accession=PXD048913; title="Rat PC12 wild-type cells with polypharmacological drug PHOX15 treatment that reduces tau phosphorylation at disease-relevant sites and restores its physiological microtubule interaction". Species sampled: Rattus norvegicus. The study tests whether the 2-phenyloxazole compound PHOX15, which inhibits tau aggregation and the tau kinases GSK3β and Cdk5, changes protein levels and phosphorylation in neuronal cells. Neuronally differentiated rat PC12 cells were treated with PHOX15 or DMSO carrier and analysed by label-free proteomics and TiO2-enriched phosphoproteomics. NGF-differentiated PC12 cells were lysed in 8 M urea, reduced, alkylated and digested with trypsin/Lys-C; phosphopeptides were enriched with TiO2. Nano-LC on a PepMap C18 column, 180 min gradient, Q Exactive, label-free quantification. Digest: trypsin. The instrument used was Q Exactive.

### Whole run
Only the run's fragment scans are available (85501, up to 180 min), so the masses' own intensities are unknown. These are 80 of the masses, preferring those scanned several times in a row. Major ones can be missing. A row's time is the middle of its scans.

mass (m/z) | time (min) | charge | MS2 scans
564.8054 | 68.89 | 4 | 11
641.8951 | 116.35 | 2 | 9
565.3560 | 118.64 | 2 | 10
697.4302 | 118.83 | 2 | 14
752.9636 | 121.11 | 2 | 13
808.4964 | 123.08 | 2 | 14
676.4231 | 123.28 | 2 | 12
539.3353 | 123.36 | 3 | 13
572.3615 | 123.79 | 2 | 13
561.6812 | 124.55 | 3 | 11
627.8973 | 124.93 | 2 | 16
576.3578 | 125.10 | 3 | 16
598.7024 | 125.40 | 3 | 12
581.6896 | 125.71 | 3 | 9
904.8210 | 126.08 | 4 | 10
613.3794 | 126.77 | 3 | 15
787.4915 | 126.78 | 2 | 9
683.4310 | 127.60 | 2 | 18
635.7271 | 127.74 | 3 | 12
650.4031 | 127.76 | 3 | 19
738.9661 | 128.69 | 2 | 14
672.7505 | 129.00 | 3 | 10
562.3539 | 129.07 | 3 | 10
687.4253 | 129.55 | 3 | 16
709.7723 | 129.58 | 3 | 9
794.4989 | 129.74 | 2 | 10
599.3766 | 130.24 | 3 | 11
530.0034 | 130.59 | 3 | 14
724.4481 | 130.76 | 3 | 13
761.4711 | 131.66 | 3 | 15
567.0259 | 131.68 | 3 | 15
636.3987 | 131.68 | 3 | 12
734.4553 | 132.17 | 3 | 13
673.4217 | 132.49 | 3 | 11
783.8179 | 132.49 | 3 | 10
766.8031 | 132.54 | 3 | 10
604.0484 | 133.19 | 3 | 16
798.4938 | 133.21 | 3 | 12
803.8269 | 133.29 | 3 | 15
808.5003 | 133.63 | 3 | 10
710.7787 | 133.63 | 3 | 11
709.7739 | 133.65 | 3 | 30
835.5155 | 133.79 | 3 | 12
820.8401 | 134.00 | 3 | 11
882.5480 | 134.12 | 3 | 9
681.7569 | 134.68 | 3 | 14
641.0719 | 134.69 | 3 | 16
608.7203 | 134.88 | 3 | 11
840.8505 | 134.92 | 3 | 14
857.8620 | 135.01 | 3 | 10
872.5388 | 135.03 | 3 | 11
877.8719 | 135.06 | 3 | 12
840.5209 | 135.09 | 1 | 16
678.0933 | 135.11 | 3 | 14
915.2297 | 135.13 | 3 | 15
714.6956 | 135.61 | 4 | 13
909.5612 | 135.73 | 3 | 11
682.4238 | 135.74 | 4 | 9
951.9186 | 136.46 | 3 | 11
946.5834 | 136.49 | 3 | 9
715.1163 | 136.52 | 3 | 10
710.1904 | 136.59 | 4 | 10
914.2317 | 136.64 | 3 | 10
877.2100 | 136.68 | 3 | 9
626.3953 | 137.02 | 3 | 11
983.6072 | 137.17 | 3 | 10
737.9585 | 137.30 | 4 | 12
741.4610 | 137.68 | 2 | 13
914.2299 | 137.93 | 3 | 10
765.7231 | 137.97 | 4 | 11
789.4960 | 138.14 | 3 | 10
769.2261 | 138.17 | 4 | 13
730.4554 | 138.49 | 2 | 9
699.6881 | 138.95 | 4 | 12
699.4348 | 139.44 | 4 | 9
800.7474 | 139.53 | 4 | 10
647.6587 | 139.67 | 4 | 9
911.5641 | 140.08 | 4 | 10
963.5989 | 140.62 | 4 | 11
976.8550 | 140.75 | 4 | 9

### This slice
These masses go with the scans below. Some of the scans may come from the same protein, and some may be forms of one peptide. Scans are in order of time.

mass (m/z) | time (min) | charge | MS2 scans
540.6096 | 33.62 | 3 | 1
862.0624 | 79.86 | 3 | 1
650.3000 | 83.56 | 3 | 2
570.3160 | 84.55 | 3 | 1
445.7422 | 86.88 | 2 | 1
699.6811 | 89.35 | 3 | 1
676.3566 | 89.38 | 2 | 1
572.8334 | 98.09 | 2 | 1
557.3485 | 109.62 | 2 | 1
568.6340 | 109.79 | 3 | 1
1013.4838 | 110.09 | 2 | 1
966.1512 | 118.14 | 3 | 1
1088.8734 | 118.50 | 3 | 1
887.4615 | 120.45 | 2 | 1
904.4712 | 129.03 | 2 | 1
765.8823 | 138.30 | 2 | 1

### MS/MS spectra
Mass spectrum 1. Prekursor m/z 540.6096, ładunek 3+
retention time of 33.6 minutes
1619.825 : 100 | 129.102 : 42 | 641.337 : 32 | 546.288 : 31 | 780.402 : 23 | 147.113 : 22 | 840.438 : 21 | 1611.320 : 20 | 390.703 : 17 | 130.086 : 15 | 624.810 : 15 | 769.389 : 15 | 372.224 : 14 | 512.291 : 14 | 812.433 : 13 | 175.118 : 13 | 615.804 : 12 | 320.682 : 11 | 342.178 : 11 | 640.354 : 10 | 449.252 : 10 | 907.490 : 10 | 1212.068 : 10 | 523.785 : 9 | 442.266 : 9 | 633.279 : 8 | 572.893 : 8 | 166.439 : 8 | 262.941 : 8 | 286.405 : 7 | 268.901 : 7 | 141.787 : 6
Putative peptide: RQQVEQAPHSSPGAK
Match probability: 0.90
Explained peaks: parent at 1619.83, y1-H2O at 129.10, b5 at 641.34, y6 at 546.29, y8 at 780.40, y1 at 147.11, b7 at 840.44, y8²⁺ at 390.70, y1-NH3 at 130.09, b11²⁺ at 624.81, b6 at 769.39, y4 at 372.22, b4 at 512.29, a7 at 812.43, b11-H2O²⁺ at 615.80, y7²⁺ at 342.18

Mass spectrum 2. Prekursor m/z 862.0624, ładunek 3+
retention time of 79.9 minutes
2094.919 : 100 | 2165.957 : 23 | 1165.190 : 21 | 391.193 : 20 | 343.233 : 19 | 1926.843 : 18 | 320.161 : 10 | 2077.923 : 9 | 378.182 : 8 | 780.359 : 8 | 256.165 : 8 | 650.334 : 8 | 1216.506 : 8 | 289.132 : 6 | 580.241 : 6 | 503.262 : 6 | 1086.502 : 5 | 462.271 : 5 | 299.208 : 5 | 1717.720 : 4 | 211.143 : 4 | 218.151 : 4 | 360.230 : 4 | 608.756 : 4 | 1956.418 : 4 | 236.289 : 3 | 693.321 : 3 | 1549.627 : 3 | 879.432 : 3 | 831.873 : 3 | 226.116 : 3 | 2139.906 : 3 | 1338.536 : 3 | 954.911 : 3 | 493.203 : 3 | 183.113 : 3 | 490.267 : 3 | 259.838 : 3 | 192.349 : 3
Putative peptide: VGVYAPAPSRDSSESSDVSLSDC(+57.02)KA
Match probability: 0.90
Explained peaks: y20 at 2094.92, y21 at 2165.96, y18 at 1926.84, internal GVY at 320.16, y20-NH3 at 2077.92, y3 at 378.18, y7 at 780.36, b3 at 256.17, internal C(+57.02)K at 289.13, y5 at 580.24, a5 at 462.27, y2 at 218.15, y6 at 693.32, y8 at 879.43, y18-H2O²⁺ at 954.91, y4 at 493.20, b5 at 490.27

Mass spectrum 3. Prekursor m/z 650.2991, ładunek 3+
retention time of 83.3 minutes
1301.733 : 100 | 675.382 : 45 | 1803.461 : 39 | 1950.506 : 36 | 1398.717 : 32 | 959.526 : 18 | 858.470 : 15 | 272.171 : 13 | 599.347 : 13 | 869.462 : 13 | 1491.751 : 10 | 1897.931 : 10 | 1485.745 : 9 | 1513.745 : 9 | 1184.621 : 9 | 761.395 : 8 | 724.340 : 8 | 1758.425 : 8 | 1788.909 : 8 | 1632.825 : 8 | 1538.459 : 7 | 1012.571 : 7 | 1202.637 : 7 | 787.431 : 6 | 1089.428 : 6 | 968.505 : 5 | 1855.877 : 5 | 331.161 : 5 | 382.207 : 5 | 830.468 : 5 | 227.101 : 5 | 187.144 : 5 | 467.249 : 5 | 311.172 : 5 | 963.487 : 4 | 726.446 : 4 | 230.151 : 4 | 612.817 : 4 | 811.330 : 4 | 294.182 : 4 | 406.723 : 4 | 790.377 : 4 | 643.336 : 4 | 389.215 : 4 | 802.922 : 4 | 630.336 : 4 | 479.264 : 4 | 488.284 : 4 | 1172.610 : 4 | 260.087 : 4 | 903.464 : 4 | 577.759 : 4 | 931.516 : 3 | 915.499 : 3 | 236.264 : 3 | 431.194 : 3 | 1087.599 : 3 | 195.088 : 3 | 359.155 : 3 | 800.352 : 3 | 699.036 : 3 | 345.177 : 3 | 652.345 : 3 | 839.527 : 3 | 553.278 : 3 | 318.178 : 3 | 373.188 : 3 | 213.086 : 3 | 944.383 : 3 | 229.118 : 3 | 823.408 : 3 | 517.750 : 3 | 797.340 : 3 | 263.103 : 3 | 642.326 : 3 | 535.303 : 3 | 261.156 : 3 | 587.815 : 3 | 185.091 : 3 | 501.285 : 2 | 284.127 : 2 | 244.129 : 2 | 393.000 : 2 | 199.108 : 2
Putative peptide: KPEGSWDC(+57.02)EVC(+57.02)LVQNK
Match probability: 0.90
Explained peaks: y6 at 761.40, b9 at 1089.43, y3 at 389.22, y4 at 488.28, b7 at 800.35, y2 at 261.16, y2-NH3 at 244.13
Probably co-isolated: LDRLTSTATKDPEGFVGHPVNAFK, 4+, precursor 650.84. Ions: b2 at 229.12, y2 at 294.18, y4 at 479.26, b5 at 599.35, y6 at 675.38, b7 at 787.43, b8 at 858.47, y8 at 869.46, b11 at 1202.64, y13 at 1398.72, b14 at 1485.75, y14 at 1513.75, b15 at 1632.83, b17 at 1788.91

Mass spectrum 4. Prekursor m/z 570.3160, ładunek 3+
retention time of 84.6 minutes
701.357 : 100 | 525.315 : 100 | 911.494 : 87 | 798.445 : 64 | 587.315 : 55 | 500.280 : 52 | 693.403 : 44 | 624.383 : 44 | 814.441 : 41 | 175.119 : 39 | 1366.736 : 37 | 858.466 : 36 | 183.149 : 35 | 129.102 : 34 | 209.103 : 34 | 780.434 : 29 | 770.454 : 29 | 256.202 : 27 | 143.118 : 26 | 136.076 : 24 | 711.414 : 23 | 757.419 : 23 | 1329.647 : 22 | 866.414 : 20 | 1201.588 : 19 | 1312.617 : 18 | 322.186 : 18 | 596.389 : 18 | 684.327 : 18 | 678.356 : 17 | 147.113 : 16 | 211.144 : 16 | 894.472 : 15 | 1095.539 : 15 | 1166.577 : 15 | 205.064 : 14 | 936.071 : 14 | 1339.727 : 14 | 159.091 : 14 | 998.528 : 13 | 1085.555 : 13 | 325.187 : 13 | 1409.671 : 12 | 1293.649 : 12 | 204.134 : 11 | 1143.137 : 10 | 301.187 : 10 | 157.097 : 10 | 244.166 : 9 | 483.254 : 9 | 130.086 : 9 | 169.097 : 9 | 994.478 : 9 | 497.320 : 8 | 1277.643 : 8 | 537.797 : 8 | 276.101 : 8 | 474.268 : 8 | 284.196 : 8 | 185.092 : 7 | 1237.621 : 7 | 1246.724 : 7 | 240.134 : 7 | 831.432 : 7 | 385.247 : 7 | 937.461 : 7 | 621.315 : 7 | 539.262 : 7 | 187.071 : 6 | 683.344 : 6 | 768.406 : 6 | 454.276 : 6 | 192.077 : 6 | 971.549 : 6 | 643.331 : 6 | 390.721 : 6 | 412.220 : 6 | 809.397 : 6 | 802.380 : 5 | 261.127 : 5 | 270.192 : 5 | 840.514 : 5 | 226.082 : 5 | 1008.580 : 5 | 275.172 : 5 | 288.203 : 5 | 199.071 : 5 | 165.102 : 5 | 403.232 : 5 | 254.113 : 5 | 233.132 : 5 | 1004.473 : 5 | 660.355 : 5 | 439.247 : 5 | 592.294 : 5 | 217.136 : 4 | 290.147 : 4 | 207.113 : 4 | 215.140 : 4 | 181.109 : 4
Putative peptide: RIPSAVSSPLNSPLDR
Match probability: 0.99
Explained peaks: y6 at 701.36, b5 at 525.32, y8 at 911.49, b8 at 798.45, y5 at 587.32, y4 at 500.28, b7-H2O at 693.40, b6 at 624.38, y7 at 814.44, y1 at 175.12, internal IP-CO at 183.15, b8-H2O at 780.43, a8 at 770.45, b7 at 711.41, a6 at 596.39, y6-NH3 at 684.33, internal IP at 211.14, y8-NH3 at 894.47, y9 at 998.53, y10 at 1085.56, internal PLN at 325.19, internal PS-CO at 157.10, y4-NH3 at 483.25, a5 at 497.32, internal PS at 185.09, y6-H2O at 683.34, y15-NH3²⁺ at 768.41, b4 at 454.28, b8-H2O²⁺ at 390.72, internal SPLN at 412.22, b2 at 270.19, b10 at 1008.58, y3 at 403.23, b9-H2O²⁺ at 439.25, y2 at 290.15
Probably co-isolated: M(+15.99)GAGMGFGLER, 2+, precursor 571.26. Ions: b2 at 205.06, b3 at 276.10, y4 at 474.27, y6 at 678.36, y7 at 809.40, y8 at 866.41, y9 at 937.46, y10 at 994.48

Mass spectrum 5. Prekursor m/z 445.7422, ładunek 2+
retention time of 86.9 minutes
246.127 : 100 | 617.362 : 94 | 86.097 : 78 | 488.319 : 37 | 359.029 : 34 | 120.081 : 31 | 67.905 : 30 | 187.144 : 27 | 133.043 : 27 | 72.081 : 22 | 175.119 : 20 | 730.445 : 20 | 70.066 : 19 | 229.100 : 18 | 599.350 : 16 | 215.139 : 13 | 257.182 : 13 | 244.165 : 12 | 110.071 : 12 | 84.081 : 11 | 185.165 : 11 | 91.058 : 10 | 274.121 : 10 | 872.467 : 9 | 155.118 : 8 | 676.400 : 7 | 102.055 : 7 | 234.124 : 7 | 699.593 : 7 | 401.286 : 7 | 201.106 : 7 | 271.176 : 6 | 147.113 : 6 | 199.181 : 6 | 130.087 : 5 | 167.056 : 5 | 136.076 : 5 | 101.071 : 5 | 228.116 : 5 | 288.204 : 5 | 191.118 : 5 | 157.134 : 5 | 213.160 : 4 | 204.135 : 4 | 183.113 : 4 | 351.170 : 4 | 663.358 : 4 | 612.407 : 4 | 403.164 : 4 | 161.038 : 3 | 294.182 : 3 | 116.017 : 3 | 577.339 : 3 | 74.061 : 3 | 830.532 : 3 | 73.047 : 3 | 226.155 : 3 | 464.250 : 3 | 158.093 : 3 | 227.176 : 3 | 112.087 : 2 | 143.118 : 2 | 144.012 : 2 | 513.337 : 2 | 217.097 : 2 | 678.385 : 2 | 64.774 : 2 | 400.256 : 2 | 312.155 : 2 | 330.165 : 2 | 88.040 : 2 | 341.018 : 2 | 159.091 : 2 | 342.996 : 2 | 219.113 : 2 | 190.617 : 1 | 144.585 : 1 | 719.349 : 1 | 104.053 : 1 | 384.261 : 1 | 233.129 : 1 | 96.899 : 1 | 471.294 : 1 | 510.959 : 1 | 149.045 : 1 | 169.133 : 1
Putative peptide: C(+57.02)LESLLR
Match probability: 0.99
Explained peaks: a2 at 246.13, y5 at 617.36, immonium L/I at 86.10, y4 at 488.32, a1 at 133.04, y1 at 175.12, y6 at 730.45, y5-H2O at 599.35, b2 at 274.12, immonium E at 102.06, y3 at 401.29, y2-NH3 at 271.18, internal LL-CO at 199.18, y2 at 288.20, b3 at 403.16, y1-NH3 at 158.09, internal LL at 227.18, immonium R-NH3 at 112.09, internal LES-H2O at 312.16, internal LES at 330.17, y3-NH3 at 384.26, y4-NH3 at 471.29

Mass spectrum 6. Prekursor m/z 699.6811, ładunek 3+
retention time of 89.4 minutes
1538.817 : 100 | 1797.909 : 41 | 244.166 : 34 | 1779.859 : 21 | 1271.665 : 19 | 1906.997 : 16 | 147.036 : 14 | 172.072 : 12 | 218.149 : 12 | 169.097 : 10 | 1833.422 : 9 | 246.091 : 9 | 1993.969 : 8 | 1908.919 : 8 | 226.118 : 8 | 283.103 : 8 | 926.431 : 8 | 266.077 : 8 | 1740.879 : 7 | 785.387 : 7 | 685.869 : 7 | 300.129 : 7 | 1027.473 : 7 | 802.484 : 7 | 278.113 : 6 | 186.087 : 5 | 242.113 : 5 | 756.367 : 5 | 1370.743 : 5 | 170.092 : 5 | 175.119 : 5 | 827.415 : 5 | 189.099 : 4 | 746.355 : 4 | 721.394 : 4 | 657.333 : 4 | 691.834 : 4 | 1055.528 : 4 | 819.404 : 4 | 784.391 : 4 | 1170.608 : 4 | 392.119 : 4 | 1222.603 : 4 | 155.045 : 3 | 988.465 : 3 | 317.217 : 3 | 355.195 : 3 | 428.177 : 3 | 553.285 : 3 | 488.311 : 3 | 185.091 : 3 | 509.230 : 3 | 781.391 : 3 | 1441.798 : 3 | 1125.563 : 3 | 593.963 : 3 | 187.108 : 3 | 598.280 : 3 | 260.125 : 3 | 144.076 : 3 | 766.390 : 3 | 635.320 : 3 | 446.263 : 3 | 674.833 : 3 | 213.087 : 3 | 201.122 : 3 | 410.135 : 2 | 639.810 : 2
Putative peptide: NGQGSDPAVTYYRLEEVAK
Match probability: 0.99
Explained peaks: y13 at 1538.82, y16 at 1797.91, y16-H2O at 1779.86, y10 at 1271.67, b2 at 172.07, y2 at 218.15, internal PA at 169.10, y17-NH3 at 1908.92, b3-NH3 at 283.10, y15 at 1740.88, y11²⁺ at 685.87, b3 at 300.13, internal GQ at 186.09, y11 at 1370.74, y14²⁺ at 827.42, y12²⁺ at 721.39, y9 at 1170.61, b2-NH3 at 155.05, y3 at 317.22, internal DP-CO at 185.09, a2 at 144.08, y4 at 446.26, internal DP at 213.09, y2-NH3 at 201.12

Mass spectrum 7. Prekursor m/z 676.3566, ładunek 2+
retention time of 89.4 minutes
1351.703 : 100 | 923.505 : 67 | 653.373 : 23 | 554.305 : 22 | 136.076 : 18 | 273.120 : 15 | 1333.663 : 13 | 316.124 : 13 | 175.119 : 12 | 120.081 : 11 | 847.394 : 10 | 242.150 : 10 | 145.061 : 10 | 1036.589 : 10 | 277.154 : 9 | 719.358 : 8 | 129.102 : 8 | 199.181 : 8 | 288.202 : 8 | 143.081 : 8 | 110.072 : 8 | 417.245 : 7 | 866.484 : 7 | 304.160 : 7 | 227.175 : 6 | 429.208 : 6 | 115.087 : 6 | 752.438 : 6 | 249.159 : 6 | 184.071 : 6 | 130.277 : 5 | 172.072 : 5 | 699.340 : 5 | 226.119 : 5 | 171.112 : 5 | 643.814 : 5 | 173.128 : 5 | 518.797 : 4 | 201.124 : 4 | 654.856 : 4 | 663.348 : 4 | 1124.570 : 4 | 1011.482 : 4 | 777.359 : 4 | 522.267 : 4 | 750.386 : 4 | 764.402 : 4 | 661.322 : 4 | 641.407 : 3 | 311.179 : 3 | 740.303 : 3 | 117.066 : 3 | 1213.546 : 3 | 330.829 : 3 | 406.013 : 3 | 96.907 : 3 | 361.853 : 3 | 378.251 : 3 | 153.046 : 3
Putative peptide: (+43.01)-TGNLGNVVHIER
Match probability: 0.90
Explained peaks: parent at 1351.70, y8 at 923.51, y5 at 653.37, y4 at 554.31, b3 at 316.12, y1 at 175.12, b1 at 145.06, y9 at 1036.59, immonium H at 110.07, y3 at 417.25, y7 at 866.48, y2 at 304.16, b4 at 429.21, y6 at 752.44, b2-H2O at 184.07, b7 at 699.34, y9²⁺ at 518.80, a1 at 117.07

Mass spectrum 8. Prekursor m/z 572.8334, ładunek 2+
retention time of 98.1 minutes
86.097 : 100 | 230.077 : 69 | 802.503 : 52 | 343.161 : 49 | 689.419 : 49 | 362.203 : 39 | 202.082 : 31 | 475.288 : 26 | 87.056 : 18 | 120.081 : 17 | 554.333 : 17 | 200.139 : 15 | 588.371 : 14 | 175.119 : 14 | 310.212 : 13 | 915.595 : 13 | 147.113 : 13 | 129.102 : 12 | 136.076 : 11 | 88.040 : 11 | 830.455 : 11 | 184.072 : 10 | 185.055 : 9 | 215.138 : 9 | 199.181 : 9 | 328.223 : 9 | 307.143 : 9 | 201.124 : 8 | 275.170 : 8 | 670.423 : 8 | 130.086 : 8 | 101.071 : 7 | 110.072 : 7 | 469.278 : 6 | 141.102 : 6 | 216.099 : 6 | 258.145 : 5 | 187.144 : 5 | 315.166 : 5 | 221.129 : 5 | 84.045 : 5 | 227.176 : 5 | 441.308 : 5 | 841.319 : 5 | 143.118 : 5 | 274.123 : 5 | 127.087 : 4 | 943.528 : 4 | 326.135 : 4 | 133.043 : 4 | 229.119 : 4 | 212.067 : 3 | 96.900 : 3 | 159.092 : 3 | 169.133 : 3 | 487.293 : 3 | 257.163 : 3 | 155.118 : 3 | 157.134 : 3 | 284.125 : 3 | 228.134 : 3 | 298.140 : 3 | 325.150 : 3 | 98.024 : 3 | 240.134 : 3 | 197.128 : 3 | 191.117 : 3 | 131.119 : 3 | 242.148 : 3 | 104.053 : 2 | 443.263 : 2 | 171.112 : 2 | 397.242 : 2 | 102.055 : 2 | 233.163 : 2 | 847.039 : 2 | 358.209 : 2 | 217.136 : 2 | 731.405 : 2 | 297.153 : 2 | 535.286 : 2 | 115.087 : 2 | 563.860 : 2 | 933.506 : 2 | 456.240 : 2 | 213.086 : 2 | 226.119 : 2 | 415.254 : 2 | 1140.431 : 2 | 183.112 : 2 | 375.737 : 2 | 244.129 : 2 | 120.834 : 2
Putative peptide: NDIITIISQK
Match probability: 0.99
Explained peaks: immonium L/I at 86.10, b2 at 230.08, y7 at 802.50, b3 at 343.16, y6 at 689.42, y3 at 362.20, a2 at 202.08, y4 at 475.29, a1 at 87.06, y5 at 588.37, internal IIT-H2O at 310.21, y8 at 915.60, y1 at 147.11, y1-H2O at 129.10, immonium D at 88.04, internal IT at 215.14, internal II-CO at 199.18, internal IIT at 328.22, internal IS at 201.12, y2 at 275.17, y1-NH3 at 130.09, immonium Q at 101.07, internal SQ at 216.10, y2-NH3 at 258.15, internal IT-CO at 187.14, a3 at 315.17, immonium Q-NH3 at 84.05, internal II at 227.18, internal IITI at 441.31, b3-NH3 at 326.14, internal DI at 229.12, b2-H2O at 212.07, y2-H2O at 257.16, b3-H2O at 325.15, internal IT-H2O at 197.13, b4 at 456.24, internal TIIS at 415.25, internal IS-H2O at 183.11

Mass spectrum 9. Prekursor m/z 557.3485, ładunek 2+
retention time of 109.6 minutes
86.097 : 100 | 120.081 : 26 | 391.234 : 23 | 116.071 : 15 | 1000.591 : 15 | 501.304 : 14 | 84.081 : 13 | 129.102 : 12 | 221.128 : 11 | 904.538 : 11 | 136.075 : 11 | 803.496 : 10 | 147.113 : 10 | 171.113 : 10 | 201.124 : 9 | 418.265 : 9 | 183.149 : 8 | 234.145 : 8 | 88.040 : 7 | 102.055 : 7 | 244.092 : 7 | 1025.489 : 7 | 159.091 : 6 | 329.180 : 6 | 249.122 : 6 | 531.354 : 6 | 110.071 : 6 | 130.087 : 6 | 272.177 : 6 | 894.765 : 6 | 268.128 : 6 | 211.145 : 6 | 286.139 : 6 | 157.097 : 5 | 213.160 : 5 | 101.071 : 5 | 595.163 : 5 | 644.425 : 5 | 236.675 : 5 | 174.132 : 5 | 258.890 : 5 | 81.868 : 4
Putative peptide: IGDALLLAISK
Match probability: 0.99
Explained peaks: immonium L/I at 86.10, y10 at 1000.59, immonium K-NH3 at 84.08, y1-H2O at 129.10, y1 at 147.11, b2 at 171.11, y4 at 418.27, y2 at 234.15, immonium D at 88.04, internal GDA at 244.09, y5 at 531.35, y1-NH3 at 130.09, b3-H2O at 268.13, b3 at 286.14, y6 at 644.43

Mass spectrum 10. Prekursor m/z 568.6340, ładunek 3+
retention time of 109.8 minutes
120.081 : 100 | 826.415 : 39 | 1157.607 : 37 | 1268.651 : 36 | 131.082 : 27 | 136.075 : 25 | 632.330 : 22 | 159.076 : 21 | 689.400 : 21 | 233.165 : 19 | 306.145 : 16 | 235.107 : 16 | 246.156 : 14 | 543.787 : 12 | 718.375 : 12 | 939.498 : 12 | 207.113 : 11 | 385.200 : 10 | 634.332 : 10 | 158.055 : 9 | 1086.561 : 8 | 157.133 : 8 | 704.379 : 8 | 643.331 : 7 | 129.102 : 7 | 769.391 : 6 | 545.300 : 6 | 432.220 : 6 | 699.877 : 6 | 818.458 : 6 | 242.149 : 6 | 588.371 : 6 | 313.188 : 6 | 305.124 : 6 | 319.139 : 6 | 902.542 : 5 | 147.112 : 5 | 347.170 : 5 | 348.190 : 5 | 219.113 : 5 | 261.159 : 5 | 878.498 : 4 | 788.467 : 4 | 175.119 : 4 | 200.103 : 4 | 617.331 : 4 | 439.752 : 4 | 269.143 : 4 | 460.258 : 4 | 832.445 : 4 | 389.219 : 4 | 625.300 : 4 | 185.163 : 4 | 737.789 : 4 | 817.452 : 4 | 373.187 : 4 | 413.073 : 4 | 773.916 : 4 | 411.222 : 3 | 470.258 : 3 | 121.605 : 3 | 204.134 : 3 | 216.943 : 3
Putative peptide: SAFLQAFLGHSLGEAR
Match probability: 0.99
Explained peaks: immonium F at 120.08, y8 at 826.42, y11 at 1157.61, y12-NH3 at 1268.65, a2 at 131.08, y6 at 632.33, b2 at 159.08, internal FL-CO at 233.17, b3 at 306.15, y2 at 246.16, y10²⁺ at 543.79, y9 at 939.50, y7²⁺ at 385.20, y12-H2O²⁺ at 634.33, y10 at 1086.56, y12²⁺ at 643.33, y7 at 769.39, y5 at 545.30, y4 at 432.22, y13²⁺ at 699.88, internal LQ at 242.15, internal LQA at 313.19, internal QAF at 347.17, internal AF at 219.11, internal FL at 261.16, y1 at 175.12, internal QA at 200.10, internal AFLQ at 460.26, internal FLQ at 389.22, y9²⁺ at 470.26

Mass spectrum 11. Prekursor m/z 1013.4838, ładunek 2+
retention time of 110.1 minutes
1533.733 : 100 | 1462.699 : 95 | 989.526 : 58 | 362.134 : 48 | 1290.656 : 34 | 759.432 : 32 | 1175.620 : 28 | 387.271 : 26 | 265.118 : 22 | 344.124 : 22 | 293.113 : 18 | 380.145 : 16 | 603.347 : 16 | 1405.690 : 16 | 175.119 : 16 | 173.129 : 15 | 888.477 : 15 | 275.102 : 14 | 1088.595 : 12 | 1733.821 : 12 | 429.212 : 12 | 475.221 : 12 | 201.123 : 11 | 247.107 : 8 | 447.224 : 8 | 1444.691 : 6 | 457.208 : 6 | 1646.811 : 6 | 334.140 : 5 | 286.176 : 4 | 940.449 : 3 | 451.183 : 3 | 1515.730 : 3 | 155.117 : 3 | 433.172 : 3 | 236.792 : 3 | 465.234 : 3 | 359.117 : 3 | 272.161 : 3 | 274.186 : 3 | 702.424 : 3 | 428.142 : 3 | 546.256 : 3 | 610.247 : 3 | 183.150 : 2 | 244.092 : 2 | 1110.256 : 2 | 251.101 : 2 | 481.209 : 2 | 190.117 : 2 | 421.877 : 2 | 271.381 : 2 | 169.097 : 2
Putative peptide: EYSIAGDDSVTEGVTDLVR
Match probability: 0.99
Explained peaks: y15 at 1533.73, y14 at 1462.70, y9 at 989.53, b3-H2O at 362.13, y12 at 1290.66, y7 at 759.43, y11 at 1175.62, y3 at 387.27, a2 at 265.12, b2 at 293.11, b3 at 380.15, y5 at 603.35, y13 at 1405.69, y1 at 175.12, internal SI-CO at 173.13, y8 at 888.48, b2-H2O at 275.10, y10 at 1088.60, b4-H2O at 475.22, internal SI at 201.12, y14-H2O at 1444.69, y16 at 1646.81, y18-NH3²⁺ at 940.45, y15-H2O at 1515.73, internal AGDD at 359.12, internal SIA at 272.16, y2 at 274.19, y6 at 702.42, b5-H2O at 546.26, internal AGD at 244.09, internal YS at 251.10

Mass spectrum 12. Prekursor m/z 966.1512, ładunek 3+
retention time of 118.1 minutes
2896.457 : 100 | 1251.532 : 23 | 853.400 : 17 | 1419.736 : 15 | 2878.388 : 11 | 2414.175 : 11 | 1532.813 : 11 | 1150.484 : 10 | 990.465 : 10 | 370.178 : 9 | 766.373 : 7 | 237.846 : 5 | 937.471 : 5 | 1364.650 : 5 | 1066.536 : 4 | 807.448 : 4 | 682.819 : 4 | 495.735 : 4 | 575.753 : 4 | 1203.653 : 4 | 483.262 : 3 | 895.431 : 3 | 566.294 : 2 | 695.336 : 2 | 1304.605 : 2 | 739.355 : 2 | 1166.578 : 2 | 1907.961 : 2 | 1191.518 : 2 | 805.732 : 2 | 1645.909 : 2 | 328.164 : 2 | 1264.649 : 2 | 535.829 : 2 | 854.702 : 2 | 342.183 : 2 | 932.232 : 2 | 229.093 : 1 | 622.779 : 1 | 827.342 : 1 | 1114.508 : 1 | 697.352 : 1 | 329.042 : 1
Putative peptide: C(+39.99)LILPARPALDSELLTC(+57.02)HSAEYVER
Match probability: 0.70
Explained peaks: y10 at 1251.53, y7 at 853.40, b13 at 1419.74, y21 at 2414.18, b14 at 1532.81, y9 at 1150.48, y8 at 990.47, b3 at 370.18, y6 at 766.37, y11 at 1364.65, b7 at 807.45, y11²⁺ at 682.82, y8²⁺ at 495.74, y9²⁺ at 575.75, b11 at 1203.65, b4 at 483.26, y4 at 566.29, y5 at 695.34, y12²⁺ at 739.36, b15 at 1645.91, a3 at 342.18

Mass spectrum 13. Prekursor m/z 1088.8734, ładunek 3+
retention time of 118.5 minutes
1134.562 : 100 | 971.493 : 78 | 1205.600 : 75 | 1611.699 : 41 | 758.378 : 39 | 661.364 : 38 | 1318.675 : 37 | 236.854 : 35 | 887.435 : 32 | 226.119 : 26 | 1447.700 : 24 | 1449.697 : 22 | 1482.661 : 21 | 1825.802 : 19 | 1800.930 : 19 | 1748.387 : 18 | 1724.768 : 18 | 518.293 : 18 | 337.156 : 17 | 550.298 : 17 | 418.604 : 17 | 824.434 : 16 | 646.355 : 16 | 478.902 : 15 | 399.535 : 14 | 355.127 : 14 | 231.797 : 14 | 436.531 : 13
Putative peptide: not identified

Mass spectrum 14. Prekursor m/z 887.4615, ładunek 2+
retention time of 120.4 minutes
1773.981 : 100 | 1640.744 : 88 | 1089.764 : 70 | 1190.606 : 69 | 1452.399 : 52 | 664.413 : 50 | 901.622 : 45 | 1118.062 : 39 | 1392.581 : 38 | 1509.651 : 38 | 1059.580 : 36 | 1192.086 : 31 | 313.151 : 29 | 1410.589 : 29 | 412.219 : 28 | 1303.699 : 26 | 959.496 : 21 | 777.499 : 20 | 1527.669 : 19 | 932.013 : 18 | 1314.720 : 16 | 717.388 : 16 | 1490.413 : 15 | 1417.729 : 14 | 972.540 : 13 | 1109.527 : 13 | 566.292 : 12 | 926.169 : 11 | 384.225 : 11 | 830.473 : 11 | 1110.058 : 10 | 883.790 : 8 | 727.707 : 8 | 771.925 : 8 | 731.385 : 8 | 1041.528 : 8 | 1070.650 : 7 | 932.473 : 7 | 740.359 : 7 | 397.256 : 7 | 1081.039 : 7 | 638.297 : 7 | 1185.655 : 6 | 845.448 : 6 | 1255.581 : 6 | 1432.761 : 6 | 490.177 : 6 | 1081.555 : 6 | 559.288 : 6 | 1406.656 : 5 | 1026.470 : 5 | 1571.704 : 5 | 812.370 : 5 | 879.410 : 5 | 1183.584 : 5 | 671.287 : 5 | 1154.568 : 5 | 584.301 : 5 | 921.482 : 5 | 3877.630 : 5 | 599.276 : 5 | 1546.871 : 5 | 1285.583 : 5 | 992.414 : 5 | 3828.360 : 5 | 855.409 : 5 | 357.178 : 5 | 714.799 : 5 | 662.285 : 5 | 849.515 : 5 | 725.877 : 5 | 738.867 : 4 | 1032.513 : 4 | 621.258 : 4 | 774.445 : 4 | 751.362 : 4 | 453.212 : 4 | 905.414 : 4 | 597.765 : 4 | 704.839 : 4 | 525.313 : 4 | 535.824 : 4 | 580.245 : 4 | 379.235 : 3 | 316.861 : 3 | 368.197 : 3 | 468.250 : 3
Putative peptide: EQVNLMSAAISELNVR
Match probability: 0.90
Explained peaks: y11 at 1190.61, y10 at 1059.58, y12 at 1303.70, y6 at 717.39, y13 at 1417.73, y9 at 972.54, b5-H2O at 566.29, y7 at 830.47, b12-H2O at 1255.58, b5 at 584.30, b8-H2O at 855.41, b3 at 357.18, b4-H2O at 453.21
Probably co-isolated: AYFQQHGC(+57.02)TFTSVIPTNVFGPYDNFNIEDGHVLPGLIHK, 5+, precursor 887.43. Ions: y3 at 397.26, y6 at 664.41, y7 at 777.50, y10 at 1070.65, y12 at 1314.72, b13 at 1527.67, b14 at 1640.74

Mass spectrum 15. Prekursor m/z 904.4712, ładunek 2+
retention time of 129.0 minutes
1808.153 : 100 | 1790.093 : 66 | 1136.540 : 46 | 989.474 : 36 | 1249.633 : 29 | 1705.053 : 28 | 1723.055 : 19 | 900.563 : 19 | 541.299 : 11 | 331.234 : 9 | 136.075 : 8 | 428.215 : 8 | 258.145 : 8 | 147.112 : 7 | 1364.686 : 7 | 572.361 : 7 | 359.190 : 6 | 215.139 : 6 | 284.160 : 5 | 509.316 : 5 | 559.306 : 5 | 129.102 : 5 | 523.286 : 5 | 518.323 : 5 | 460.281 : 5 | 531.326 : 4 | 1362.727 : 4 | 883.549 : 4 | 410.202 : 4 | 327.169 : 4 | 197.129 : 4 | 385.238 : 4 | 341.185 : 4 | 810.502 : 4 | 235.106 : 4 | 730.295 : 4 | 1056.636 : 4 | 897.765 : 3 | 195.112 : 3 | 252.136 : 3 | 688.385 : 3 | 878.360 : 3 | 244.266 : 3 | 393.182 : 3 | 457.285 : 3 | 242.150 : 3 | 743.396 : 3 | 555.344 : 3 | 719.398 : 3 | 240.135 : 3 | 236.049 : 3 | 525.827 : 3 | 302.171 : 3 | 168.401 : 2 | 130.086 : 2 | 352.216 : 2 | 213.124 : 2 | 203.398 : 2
Putative peptide: SGITSLLFGEDDLEALK
Match probability: 0.99
Explained peaks: y10 at 1136.54, y9 at 989.47, y11 at 1249.63, b6-H2O at 541.30, y3 at 331.23, b5-H2O at 428.22, b3 at 258.15, y1 at 147.11, b4 at 359.19, internal ITS-H2O at 284.16, b6 at 559.31, y1-H2O at 129.10, y4 at 460.28, y12 at 1362.73, b4-H2O at 341.19, y6 at 688.39, y5-H2O at 555.34, b3-H2O at 240.14, internal ITS at 302.17, y1-NH3 at 130.09

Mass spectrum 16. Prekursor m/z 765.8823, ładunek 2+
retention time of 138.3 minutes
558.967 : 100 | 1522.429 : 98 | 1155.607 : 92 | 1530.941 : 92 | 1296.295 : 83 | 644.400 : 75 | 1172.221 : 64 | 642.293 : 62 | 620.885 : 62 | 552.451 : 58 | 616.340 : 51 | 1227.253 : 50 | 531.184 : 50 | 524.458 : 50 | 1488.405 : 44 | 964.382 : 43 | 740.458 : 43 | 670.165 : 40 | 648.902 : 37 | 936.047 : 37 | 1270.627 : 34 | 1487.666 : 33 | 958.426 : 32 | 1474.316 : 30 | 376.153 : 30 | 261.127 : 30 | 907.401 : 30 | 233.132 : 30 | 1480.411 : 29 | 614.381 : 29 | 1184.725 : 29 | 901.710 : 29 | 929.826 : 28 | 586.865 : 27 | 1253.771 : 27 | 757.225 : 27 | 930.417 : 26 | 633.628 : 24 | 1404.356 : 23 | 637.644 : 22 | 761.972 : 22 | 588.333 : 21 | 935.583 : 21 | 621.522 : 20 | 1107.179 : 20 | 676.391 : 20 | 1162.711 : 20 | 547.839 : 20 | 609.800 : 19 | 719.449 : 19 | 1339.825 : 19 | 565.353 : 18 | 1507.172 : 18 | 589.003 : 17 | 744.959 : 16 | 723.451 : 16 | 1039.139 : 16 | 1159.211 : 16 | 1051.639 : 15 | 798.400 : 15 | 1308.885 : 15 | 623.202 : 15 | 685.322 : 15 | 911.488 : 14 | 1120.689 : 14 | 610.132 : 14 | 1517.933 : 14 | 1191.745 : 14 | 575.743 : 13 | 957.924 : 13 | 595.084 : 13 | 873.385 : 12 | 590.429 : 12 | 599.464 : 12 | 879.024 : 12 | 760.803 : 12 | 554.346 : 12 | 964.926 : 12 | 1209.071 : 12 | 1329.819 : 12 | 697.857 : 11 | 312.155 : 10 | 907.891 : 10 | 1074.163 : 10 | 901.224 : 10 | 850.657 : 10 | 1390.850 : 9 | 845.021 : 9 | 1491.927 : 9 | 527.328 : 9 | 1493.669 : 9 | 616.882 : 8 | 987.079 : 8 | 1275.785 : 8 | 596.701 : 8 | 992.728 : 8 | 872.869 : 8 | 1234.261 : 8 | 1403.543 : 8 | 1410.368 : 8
Putative peptide: M(+15.99)LDPFLLFDEFK
Match probability: 0.90
Explained peaks: y9 at 1155.61, y10 at 1270.63, b3 at 376.15, b2 at 261.13, a2 at 233.13, y6 at 798.40, y5 at 685.32, y7 at 911.49, b3-CH4SO at 312.16

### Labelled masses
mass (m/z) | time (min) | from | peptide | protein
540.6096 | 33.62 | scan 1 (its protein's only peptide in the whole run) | RQQVEQAPHSSPGAK | Hddc3 (rests on one peptide)
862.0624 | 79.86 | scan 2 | VGVYAPAPSRDSSESSDVSLSDC(+57.02)KA | RT1-CE16
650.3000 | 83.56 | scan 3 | KPEGSWDC(+57.02)EVC(+57.02)LVQNK | Nup153
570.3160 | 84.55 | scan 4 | RIPSAVSSPLNSPLDR | Nup153
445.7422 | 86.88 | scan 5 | C(+57.02)LESLLR | RT1-CE16
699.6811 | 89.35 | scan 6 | NGQGSDPAVTYYRLEEVAK | Cyb5b
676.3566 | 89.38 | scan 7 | (+43.01)-TGNLGNVVHIER | Rpl22l1
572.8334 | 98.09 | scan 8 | NDIITIISQK | Sgsm3
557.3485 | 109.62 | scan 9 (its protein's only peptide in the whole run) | IGDALLLAISK | Trpc3 (rests on one peptide)
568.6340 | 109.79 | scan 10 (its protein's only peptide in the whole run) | SAFLQAFLGHSLGEAR | Rhot2 (rests on one peptide)
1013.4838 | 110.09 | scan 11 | EYSIAGDDSVTEGVTDLVR | Sgsm3
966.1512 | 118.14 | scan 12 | C(+39.99)LILPARPALDSELLTC(+57.02)HSAEYVER (uncertain) | Hdac6, if the peptide is right
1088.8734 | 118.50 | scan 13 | unassigned | -
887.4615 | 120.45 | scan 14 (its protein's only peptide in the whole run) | EQVNLMSAAISELNVR | Akap9 (rests on one peptide)
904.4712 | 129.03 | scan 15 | SGITSLLFGEDDLEALK | Sgsm3
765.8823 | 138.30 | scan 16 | M(+15.99)LDPFLLFDEFK | Pir

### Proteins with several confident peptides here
- Scans 2 and 5: 2 peptides of RT1 class I, locus CE16 (RT1-CE16, A0ABK0L6U0). These scans cover residues 230-236 and 388-412 of its 412 residues.
- Scans 3 and 4: 2 peptides of Nuclear pore complex protein Nup153 (Nup153, P49791). These scans cover residues 328-343 and 845-860 of its 1468 residues.
- Scans 8, 11 and 15: 3 peptides of Small G protein signaling modulator 3 (Sgsm3, Q6P6R7). These scans cover residues 405-421, 503-512 and 542-560 of its 749 residues.